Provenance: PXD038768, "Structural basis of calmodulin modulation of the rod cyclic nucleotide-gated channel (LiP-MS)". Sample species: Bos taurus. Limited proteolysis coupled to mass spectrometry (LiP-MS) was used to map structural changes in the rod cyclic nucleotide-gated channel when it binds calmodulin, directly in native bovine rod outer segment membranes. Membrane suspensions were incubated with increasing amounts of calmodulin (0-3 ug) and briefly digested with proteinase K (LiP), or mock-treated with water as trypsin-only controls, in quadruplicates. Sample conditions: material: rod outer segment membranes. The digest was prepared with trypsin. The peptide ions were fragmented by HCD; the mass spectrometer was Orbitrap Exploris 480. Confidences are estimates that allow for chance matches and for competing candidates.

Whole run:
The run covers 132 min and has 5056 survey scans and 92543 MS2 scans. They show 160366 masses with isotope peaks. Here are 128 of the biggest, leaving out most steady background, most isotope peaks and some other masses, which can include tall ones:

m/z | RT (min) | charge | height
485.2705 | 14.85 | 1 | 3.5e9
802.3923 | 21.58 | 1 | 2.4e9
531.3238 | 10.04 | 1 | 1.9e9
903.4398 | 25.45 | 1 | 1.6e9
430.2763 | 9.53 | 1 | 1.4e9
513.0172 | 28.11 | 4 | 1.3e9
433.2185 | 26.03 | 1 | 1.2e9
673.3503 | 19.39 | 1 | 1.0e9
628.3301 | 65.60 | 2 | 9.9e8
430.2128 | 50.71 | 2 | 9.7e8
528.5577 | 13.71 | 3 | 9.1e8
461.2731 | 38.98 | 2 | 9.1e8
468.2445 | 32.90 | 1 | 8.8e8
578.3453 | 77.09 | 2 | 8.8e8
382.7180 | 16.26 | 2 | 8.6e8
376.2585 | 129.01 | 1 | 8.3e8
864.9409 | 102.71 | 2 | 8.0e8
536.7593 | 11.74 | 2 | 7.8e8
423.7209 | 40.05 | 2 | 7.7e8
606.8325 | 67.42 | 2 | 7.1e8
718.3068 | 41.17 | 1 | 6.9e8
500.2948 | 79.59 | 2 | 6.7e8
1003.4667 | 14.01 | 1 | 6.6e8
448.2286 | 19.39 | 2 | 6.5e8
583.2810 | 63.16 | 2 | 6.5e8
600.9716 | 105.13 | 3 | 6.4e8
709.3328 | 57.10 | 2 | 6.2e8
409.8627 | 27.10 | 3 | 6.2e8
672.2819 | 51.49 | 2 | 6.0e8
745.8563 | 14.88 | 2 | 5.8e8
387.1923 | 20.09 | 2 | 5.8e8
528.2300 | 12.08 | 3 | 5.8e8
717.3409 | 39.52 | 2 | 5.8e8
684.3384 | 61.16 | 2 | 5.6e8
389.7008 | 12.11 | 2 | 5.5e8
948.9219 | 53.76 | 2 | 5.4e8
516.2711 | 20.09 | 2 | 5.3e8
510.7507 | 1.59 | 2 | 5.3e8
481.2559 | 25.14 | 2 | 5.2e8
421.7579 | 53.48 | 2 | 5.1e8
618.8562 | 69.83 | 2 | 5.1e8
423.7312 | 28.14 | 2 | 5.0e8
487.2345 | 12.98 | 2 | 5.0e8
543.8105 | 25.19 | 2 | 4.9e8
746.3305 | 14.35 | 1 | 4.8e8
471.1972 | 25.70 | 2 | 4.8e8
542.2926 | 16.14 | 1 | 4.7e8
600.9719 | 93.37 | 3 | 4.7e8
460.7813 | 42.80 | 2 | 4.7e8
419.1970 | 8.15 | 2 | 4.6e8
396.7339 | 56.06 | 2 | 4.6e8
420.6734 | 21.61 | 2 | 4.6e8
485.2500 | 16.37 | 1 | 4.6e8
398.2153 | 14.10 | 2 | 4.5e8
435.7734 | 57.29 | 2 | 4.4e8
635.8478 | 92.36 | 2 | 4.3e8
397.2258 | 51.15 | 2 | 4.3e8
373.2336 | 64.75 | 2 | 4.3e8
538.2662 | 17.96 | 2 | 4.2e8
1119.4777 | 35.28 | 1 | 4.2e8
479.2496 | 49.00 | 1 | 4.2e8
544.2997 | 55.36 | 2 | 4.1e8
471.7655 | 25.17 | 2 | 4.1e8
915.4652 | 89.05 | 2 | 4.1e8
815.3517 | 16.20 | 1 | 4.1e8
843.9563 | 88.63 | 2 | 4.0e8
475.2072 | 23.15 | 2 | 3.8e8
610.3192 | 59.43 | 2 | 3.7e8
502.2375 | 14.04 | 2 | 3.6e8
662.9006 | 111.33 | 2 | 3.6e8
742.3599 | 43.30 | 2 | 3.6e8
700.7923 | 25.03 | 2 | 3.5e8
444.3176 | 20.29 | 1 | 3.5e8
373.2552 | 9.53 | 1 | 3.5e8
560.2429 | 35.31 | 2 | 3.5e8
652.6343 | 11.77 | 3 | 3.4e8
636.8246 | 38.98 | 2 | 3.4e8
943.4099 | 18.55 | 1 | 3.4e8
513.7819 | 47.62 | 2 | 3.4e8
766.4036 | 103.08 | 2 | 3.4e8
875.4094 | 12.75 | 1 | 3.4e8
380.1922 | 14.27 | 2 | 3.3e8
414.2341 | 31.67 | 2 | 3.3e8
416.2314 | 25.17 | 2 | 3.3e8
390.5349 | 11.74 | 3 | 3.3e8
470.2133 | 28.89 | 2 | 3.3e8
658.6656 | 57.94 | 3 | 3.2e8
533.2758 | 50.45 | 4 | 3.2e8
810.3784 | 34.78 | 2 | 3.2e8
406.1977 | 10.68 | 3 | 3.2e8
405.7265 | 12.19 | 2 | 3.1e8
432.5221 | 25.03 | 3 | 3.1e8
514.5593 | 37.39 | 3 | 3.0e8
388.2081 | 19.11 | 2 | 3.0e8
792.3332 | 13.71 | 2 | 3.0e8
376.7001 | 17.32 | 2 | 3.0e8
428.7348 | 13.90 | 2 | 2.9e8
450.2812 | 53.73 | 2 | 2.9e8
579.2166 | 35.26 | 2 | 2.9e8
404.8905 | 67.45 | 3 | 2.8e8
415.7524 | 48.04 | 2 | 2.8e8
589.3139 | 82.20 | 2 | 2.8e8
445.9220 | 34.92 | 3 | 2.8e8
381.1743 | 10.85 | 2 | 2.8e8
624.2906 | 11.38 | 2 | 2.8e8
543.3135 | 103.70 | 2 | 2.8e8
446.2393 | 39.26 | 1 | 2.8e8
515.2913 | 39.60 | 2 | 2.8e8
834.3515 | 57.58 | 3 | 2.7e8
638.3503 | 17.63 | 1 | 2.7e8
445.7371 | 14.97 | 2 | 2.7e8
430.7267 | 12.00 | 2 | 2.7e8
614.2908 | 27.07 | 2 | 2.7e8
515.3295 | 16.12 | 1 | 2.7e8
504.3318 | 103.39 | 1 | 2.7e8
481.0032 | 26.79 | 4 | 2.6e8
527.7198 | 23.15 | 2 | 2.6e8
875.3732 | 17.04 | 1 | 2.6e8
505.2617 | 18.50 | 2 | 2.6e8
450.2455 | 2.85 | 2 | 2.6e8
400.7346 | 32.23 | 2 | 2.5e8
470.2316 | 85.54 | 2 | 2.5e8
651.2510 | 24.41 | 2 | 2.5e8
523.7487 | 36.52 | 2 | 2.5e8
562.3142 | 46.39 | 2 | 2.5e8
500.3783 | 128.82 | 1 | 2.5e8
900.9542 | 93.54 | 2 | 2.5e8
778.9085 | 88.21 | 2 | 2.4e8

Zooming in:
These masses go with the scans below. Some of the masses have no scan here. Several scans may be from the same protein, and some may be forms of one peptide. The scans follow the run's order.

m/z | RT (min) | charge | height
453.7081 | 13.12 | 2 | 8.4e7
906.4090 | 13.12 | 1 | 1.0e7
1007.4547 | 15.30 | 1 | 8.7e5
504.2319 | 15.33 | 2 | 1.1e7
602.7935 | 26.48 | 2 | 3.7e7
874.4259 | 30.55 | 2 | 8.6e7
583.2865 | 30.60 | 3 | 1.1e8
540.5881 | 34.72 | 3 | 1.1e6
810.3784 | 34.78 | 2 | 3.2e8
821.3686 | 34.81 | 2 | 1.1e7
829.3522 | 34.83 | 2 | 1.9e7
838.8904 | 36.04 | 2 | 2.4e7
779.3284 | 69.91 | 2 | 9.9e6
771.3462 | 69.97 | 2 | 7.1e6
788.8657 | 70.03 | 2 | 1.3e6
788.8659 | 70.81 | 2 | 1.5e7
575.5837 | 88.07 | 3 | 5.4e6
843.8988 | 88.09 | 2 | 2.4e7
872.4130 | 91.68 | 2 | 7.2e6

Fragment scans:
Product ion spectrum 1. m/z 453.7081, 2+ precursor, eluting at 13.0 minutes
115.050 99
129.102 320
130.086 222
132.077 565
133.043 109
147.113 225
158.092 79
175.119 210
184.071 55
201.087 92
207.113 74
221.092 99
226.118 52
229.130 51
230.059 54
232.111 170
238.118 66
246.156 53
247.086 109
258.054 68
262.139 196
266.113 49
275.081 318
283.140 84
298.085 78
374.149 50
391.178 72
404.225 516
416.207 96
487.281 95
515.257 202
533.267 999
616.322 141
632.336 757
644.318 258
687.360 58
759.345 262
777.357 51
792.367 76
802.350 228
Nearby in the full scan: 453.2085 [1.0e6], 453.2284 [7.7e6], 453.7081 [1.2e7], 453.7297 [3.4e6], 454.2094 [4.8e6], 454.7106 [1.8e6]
Assignments:
ion	m/z
Imm-C(cam)	133.043
y1-NH3	158.092
y1	175.119
y2-NH3	229.130
y2	246.156
a2	247.086
b2-NH3	258.054
b2	275.081
b3	374.149
y4	404.225
y5-H2O	515.257
y5	533.267
y6	632.336
y7	792.367
Top hit: NC[Carbamidomethyl]VEGTAR
Match confidence: almost certain
Protein: Sodium/potassium-transporting ATPase subunit alpha-1 (ATP1A1, Q08DA1) (or a close relative)

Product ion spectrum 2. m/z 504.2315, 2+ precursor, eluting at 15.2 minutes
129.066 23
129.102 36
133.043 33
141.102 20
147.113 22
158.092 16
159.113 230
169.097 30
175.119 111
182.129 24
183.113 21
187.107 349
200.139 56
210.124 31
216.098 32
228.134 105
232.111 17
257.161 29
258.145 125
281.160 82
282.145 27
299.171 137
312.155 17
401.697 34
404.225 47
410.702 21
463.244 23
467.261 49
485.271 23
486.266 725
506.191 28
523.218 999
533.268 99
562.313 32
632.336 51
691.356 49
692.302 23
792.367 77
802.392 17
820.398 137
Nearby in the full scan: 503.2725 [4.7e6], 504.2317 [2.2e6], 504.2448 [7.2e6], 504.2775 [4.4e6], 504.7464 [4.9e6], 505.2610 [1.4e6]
Relative to scan 1, the neutral mass is about 101.05 Da heavier. Shared peaks include that scan's y1, y4, y5, y6 and y7.
Assignments:
ion	m/z
Imm-C(cam)	133.043
y1-NH3	158.092
y1	175.119
b2	216.098
y4	404.225
y5	533.268
y6	632.336
y7	792.367
Top hit: TNC[Carbamidomethyl]VEGTAR
Match confidence: highly likely
Protein: Sodium/potassium-transporting ATPase subunit alpha-1 (ATP1A1, Q08DA1) (or a close relative)

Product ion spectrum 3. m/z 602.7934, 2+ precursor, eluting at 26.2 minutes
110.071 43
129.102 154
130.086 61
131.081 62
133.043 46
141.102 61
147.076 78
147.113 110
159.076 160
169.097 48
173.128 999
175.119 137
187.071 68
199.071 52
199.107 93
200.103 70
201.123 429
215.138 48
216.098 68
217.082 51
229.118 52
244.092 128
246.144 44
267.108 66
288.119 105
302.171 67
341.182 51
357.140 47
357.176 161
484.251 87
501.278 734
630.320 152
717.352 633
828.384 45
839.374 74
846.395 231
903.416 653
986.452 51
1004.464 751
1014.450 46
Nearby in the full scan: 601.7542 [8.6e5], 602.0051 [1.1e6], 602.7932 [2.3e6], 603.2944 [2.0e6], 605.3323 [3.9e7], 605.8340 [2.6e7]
Assignments:
ion	m/z
int(TG-CO)	131.081
int(TG)	159.076
a2	173.128
y1	175.119
int(GE)	187.071
int(ES-H2O)	199.071
b2	201.123
int(LT)	215.138
int(ES)	217.082
int(TGE)	288.119
b3	302.171
b4-H2O	341.182
y4-NH3	484.251
y4	501.278
y5	630.320
y6	717.352
y7-H2O	828.384
y7	846.395
y8	903.416
y9-H2O	986.452
y9	1004.464
Top hit: SLTGESEPQTR
Match confidence: almost certain
Protein: Sodium/potassium-transporting ATPase subunit alpha-1 (ATP1A1, Q08DA1) (or a close relative)

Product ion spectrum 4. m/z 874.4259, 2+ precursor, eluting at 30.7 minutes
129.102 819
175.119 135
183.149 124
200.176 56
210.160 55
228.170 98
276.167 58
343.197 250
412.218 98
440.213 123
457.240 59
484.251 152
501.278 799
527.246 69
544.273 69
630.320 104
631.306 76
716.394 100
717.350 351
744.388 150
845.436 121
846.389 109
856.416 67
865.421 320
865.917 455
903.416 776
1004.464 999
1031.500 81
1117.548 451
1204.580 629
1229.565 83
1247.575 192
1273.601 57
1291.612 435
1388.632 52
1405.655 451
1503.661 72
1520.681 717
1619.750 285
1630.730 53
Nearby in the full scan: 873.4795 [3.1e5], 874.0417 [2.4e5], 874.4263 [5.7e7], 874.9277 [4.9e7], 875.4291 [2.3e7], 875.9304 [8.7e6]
Against scan 3, this peptide measures about 543.26 Da heavier. Recurring here: scan 3's y1, y4, y5, y6, y7, y8 and y9. Moved by the same mass: that scan's b2 to 744.388 (b7 here), b3 to 845.436 (b8 here).
Assignments:
ion	m/z
y1	175.119
a2	200.176
b2-H2O	210.160
b2	228.170
y2	276.167
b3	343.197
b4-NH3	440.213
b4	457.240
y4-NH3	484.251
y4	501.278
b5-NH3	527.246
b5	544.273
y5	630.320
b6	631.306
a7	716.394
y6	717.350
b7	744.388
b8	845.436
y7	846.389
precursor-H2O^2	865.421
precursor-NH3^2	865.917
y8	903.416
y9	1004.464
b10	1031.500
y10	1117.548
y11	1204.580
b12-H2O	1229.565
b12	1247.575
y12-H2O	1273.601
y12	1291.612
y13-NH3	1388.632
y13	1405.655
y14-NH3	1503.661
y14	1520.681
y15	1619.750
Top hit: KVDNSSLTGESEPQTR
Match confidence: almost certain
Protein: Sodium/potassium-transporting ATPase subunit alpha-1 (ATP1A1, Q08DA1) (or a close relative)

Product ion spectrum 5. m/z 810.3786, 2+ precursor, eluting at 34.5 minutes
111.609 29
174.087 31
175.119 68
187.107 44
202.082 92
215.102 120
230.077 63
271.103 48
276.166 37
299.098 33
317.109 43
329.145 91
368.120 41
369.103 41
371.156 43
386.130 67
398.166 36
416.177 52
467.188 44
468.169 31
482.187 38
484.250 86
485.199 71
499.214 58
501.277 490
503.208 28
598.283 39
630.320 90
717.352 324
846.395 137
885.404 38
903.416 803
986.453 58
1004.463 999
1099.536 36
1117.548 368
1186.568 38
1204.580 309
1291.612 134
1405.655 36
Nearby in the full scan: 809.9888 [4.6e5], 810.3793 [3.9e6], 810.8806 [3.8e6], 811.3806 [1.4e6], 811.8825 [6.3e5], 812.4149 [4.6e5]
Compared with scan 4, this peptide measures about 128.09 Da lighter. The peaks in common include that scan's y4, y5, y7, y9, y10, y11, y12 and y13. Shifted by that mass: scan 4's b3 to 215.102 (b2 here), b4 to 329.145 (b3 here), b5 to 416.177 (b4 here), b6 to 503.208 (b5 here).
Assignments:
ion	m/z
int(NS-CO)	174.087
y1	175.119
a2	187.107
int(NS)	202.082
b2	215.102
int(DN)	230.077
y2	276.166
int(DNS-H2O)	299.098
int(DNS)	317.109
b3	329.145
b4-H2O	398.166
b4	416.177
y4-NH3	484.250
b5-H2O	485.199
y4	501.277
b5	503.208
b6-H2O	598.283
y5	630.320
y7	846.395
y9-H2O	986.453
y9	1004.463
y10-H2O	1099.536
y10	1117.548
y11-H2O	1186.568
y11	1204.580
y12	1291.612
y13	1405.655
Top hit: VDNSSLTGESEPQTR
Match confidence: almost certain
Protein: Sodium/potassium-transporting ATPase subunit alpha-1 (ATP1A1, Q08DA1) (or a close relative)

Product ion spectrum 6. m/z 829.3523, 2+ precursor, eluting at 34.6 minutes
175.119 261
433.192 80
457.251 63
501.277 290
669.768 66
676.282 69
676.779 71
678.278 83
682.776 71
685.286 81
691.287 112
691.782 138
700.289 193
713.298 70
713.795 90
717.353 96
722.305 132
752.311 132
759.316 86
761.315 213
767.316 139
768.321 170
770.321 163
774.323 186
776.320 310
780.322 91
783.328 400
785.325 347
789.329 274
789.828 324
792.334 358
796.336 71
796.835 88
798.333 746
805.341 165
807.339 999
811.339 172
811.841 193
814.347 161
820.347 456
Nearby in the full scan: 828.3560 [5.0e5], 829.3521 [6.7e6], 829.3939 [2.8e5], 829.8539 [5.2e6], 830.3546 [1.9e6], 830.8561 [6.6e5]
Assignments:
ion	m/z
y1	175.119
y4	501.277
y13-H2O^2	713.298
y13-NH3^2	713.795
b7	717.353
y13^2	722.305
precursor-H2O^2	820.347
Top hit: VDNSSLTGESEPQTR with a calcium ion in place of two protons (+37.947 Da); the site is not settled
Match confidence: about even
Protein: Sodium/potassium-transporting ATPase subunit alpha-1 (ATP1A1, Q08DA1) (or a close relative), if the peptide is right

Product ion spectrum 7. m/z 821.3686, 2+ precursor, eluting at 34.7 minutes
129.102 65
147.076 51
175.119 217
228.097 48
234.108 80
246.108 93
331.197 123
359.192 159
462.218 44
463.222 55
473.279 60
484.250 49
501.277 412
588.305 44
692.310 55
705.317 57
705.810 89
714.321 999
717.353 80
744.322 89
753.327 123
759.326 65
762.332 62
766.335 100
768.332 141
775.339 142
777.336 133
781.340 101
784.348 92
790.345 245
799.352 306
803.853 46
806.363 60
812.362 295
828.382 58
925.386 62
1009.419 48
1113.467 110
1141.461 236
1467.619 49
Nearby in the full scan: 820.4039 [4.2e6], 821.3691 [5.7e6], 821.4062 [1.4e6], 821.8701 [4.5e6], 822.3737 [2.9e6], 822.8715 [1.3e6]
Assignments:
ion	m/z
y1	175.119
int(SLTG)	359.192
y4-NH3	484.250
y4	501.277
y13-H2O^2	705.317
y13-NH3^2	705.810
y13^2	714.321
precursor-H2O^2	812.362
b9	925.386
y9-NH3	1009.419
a11	1113.467
b11	1141.461
b14	1467.619
Top hit: VDNSSLTGESEPQTR plus a sodium ion in place of a proton (+21.982 Da), site not determined
Match confidence: about even
Protein: Sodium/potassium-transporting ATPase subunit alpha-1 (ATP1A1, Q08DA1) (or a close relative), if the peptide is right

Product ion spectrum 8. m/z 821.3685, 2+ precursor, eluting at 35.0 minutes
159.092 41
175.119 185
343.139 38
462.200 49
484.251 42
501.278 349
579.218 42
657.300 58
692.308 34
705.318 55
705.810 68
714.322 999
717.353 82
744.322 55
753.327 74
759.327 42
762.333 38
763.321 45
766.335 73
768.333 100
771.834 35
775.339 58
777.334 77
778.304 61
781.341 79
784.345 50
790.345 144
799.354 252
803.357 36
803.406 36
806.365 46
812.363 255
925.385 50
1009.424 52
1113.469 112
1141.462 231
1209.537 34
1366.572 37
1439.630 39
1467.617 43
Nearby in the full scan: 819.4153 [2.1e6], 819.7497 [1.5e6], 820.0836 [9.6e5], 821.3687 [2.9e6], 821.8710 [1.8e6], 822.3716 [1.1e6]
Assignments: -
Top hit: no confident match

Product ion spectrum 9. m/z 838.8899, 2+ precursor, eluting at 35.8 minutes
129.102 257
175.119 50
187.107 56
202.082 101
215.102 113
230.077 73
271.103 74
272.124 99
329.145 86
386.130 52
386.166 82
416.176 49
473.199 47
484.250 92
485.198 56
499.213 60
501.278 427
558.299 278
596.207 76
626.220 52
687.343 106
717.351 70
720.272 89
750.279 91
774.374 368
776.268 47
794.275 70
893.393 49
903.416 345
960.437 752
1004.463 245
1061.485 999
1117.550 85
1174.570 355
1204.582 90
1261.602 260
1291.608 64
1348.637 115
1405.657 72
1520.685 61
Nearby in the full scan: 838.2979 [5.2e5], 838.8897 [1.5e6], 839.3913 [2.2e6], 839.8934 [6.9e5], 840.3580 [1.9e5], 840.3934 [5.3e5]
Assignments: -
Top hit: none found

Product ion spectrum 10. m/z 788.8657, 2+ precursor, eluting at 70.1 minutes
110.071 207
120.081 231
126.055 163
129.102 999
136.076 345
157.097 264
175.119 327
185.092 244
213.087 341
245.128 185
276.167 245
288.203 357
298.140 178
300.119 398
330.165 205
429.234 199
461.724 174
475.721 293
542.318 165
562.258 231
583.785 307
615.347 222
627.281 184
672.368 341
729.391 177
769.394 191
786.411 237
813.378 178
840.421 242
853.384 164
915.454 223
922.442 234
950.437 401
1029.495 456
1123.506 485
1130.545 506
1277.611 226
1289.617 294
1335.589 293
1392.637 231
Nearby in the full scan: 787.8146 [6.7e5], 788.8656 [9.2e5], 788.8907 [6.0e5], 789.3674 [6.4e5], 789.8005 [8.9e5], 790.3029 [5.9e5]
Assignments:
ion	m/z
Imm-F	120.081
a2	157.097
y1	175.119
b2	185.092
y2	276.167
b3	300.119
y5	672.368
y6	786.411
y7	915.454
y8	1029.495
y9	1130.545
y10	1277.611
y11	1392.637
Top hit: SPDFTNENPLE[Carbamidomethyl]TR
Match confidence: about even
Lower-ranked matches: SPDFTNE[Carbamidomethyl]NPLETR [less likely]
Protein: Sodium/potassium-transporting ATPase subunit alpha-1 (ATP1A1, Q08DA1), if the peptide is right

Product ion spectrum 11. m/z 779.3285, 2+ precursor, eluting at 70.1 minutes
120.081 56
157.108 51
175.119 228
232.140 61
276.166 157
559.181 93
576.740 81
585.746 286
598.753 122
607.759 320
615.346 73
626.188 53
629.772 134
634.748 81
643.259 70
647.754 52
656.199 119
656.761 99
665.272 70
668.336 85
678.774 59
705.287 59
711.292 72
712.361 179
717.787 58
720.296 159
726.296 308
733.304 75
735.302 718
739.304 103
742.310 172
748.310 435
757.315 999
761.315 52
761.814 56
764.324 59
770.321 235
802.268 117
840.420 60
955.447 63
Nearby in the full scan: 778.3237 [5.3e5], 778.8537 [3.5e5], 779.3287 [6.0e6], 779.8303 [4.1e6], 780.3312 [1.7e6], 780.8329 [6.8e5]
Assignments:
ion	m/z
Imm-F	120.081
y1-H2O	157.108
y1	175.119
y2	276.166
y5	615.346
y10^2	629.772
y11-NH3^2	678.774
y6-NH3	712.361
precursor-H2O^2	770.321
Top hit: SPDFTNENPLETR and a calcium ion in place of two protons (+37.947 Da), position not fixed by the fragments
Match confidence: about even
Protein: Sodium/potassium-transporting ATPase subunit alpha-1 (ATP1A1, Q08DA1), if the peptide is right

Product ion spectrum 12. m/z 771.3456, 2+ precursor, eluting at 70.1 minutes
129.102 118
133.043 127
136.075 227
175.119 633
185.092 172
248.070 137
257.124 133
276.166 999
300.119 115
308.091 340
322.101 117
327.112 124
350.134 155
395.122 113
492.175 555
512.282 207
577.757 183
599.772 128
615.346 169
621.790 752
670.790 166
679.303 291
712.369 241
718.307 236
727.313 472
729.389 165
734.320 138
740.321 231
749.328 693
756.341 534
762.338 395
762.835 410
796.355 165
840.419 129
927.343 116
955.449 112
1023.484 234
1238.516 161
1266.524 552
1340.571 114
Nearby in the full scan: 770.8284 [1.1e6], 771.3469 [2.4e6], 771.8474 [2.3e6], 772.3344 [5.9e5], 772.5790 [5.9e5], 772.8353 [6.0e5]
Assignments:
ion	m/z
y1	175.119
b2	185.092
y2	276.166
b3	322.101
y5	615.346
y11-NH3^2	670.790
y11^2	679.303
y6	729.389
precursor-H2O^2	762.338
precursor-NH3^2	762.835
y7-H2O	840.419
b8	927.343
y8-NH3	955.449
b11	1266.524
y11-NH3	1340.571
Top hit: SPDFTNENPLETR + a sodium ion in place of a proton (+21.982 Da) (site open)
Match confidence: highly likely
Protein: Sodium/potassium-transporting ATPase subunit alpha-1 (ATP1A1, Q08DA1)

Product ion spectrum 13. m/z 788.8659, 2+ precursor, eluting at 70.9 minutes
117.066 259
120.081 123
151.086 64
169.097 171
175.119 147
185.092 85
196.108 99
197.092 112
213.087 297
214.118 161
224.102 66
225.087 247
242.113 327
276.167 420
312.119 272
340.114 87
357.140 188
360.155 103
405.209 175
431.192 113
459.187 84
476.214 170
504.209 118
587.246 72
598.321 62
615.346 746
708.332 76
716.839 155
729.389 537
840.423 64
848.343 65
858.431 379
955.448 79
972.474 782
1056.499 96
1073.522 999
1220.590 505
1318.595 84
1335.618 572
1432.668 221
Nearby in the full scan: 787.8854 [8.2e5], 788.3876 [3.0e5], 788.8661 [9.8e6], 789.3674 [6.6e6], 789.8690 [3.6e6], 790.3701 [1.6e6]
Against scan 12, this peptide measures about 35.04 Da heavier. Shared peaks include that scan's y1, y2, y5 and y6. Shifted by that mass: scan 12's b3 to 357.140.
Assignments:
ion	m/z
a1	117.066
Imm-F	120.081
y1	175.119
int(PD-CO)	185.092
int(PD)	213.087
a2	214.118
b2-H2O	224.102
b2	242.113
y2	276.167
b3	357.140
int(PDF)	360.155
y3	405.209
int(TNEN)	459.187
a4	476.214
b4	504.209
b5-H2O	587.246
y5-NH3	598.321
y5	615.346
y12-NH3^2	708.332
y12^2	716.839
y6	729.389
y7-H2O	840.423
b7	848.343
y7	858.431
y8-NH3	955.448
y8	972.474
y9-NH3	1056.499
y9	1073.522
y10	1220.590
y11-NH3	1318.595
y11	1335.618
y12	1432.668
Top hit: [Carbamidomethyl]-SPDFTNENPLETR
Match confidence: highly likely
Protein: Sodium/potassium-transporting ATPase subunit alpha-1 (ATP1A1, Q08DA1)

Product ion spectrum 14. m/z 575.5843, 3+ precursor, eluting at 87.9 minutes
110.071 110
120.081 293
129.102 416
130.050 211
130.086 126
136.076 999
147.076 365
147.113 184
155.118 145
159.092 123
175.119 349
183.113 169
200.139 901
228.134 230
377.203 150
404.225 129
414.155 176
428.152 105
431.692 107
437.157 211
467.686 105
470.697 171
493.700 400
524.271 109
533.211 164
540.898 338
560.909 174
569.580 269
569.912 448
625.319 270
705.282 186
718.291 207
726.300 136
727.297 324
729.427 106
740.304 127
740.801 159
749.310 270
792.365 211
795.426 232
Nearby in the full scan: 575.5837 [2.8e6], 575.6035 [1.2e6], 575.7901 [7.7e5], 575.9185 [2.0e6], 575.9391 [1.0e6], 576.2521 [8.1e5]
Assignments: -
Top hit: no reliable match

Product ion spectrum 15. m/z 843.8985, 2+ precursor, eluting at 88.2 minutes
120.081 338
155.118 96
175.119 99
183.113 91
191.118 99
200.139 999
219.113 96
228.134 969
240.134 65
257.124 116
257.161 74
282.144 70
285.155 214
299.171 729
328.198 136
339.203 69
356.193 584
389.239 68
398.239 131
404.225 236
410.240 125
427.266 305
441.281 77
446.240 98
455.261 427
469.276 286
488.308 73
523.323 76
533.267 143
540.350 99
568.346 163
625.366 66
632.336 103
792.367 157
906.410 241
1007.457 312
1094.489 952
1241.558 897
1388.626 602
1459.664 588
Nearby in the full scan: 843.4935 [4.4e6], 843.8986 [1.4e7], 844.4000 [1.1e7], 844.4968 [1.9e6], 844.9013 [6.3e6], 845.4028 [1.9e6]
Compared with scan 2, the neutral mass is about 679.33 Da heavier. Recurring here: scan 2's y1, y4, y5, y6 and y7.
Assignments:
ion	m/z
Imm-F	120.081
y1	175.119
int(AF-CO)	191.118
a2	200.139
int(AF)	219.113
b2	228.134
b3-NH3	282.144
b3	299.171
y4	404.225
b4	446.240
y5	533.267
y6	632.336
y7	792.367
y8	906.410
y9	1007.457
y10	1094.489
y11	1241.558
y12	1388.626
y13	1459.664
Top hit: NIAFFSTNC[Carbamidomethyl]VEGTAR
Match confidence: almost certain
Protein: Sodium/potassium-transporting ATPase subunit alpha-1 (ATP1A1, Q08DA1)

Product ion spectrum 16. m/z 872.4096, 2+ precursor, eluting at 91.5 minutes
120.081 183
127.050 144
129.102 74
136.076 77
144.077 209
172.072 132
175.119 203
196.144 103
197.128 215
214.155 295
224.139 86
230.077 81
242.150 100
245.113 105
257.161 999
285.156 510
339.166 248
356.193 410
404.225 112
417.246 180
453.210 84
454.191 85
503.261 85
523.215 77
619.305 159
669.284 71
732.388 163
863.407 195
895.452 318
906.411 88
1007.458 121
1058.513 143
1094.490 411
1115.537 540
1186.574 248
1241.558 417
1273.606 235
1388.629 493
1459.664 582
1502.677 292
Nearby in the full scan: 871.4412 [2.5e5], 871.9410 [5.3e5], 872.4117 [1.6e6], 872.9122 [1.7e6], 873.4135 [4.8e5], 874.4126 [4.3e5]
Relative to scan 15, the neutral mass is about 57.02 Da heavier. The peaks in common include that scan's y1, y4, y8, y9, y10, y11, y12 and y13. Moved by the same mass: scan 15's b2 to 285.156, b3 to 356.193, b4 to 503.261.
Assignments:
ion	m/z
Imm-F	120.081
a1	144.077
b1	172.072
y1	175.119
a2	257.161
b2	285.156
b3-NH3	339.166
b3	356.193
y4	404.225
int(AFFS)	453.210
b4	503.261
precursor-H2O^2	863.407
y8	906.411
y9	1007.458
y10	1094.490
y11	1241.558
y12	1388.629
y13	1459.664
Top hit: [Carbamidomethyl]-NIAFFSTNC[Carbamidomethyl]VEGTAR
Match confidence: more likely than not
Protein: Sodium/potassium-transporting ATPase subunit alpha-1 (ATP1A1, Q08DA1), if the peptide is right

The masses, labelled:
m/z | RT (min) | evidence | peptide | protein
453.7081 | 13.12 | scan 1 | NC[Carbamidomethyl]VEGTAR | ATP1A1 (or a close relative)
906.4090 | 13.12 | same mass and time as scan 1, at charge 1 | NC[Carbamidomethyl]VEGTAR | ATP1A1 (or a close relative)
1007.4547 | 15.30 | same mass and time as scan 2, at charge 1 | TNC[Carbamidomethyl]VEGTAR | ATP1A1 (or a close relative)
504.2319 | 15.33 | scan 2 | TNC[Carbamidomethyl]VEGTAR | ATP1A1 (or a close relative)
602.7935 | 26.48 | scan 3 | SLTGESEPQTR | ATP1A1 (or a close relative)
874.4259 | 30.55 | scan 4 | KVDNSSLTGESEPQTR | ATP1A1 (or a close relative)
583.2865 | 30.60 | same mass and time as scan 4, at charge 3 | KVDNSSLTGESEPQTR | ATP1A1 (or a close relative)
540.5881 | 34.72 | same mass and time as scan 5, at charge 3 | VDNSSLTGESEPQTR | ATP1A1 (or a close relative)
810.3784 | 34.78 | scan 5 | VDNSSLTGESEPQTR | ATP1A1 (or a close relative)
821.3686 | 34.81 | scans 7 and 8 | VDNSSLTGESEPQTR with a sodium ion in place of a proton (+21.982 Da); the site is not settled (only a guess) | ATP1A1 (or a close relative), if the peptide is right
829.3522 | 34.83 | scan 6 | VDNSSLTGESEPQTR with a calcium ion in place of two protons (+37.947 Da) (unlocalised) (only a guess) | ATP1A1 (or a close relative), if the peptide is right
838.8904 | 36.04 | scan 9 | not assigned | -
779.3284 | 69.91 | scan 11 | SPDFTNENPLETR and a calcium ion in place of two protons (+37.947 Da), position not fixed by the fragments (only a guess) | ATP1A1, if the peptide is right
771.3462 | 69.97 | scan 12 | SPDFTNENPLETR + a sodium ion in place of a proton (+21.982 Da) (site open) | ATP1A1
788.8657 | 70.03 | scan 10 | SPDFTNENPLE[Carbamidomethyl]TR (only a guess) | ATP1A1, if the peptide is right
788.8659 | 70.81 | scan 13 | [Carbamidomethyl]-SPDFTNENPLETR | ATP1A1
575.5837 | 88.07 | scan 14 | not assigned | -
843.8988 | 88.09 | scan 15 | NIAFFSTNC[Carbamidomethyl]VEGTAR | ATP1A1
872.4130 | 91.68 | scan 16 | [Carbamidomethyl]-NIAFFSTNC[Carbamidomethyl]VEGTAR (uncertain) | ATP1A1, if the peptide is right

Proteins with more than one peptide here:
- Scans 1, 2, 3, 4, 5, 12, 13 and 15: 7 peptides of Sodium/potassium-transporting ATPase subunit alpha-1 (ATP1A1, Q08DA1). These scans cover residues 210-253 of its 1021 residues. 5 of the peptides could also come from a close relative. Scans 6, 7, 10, 11 and 16 may belong here too.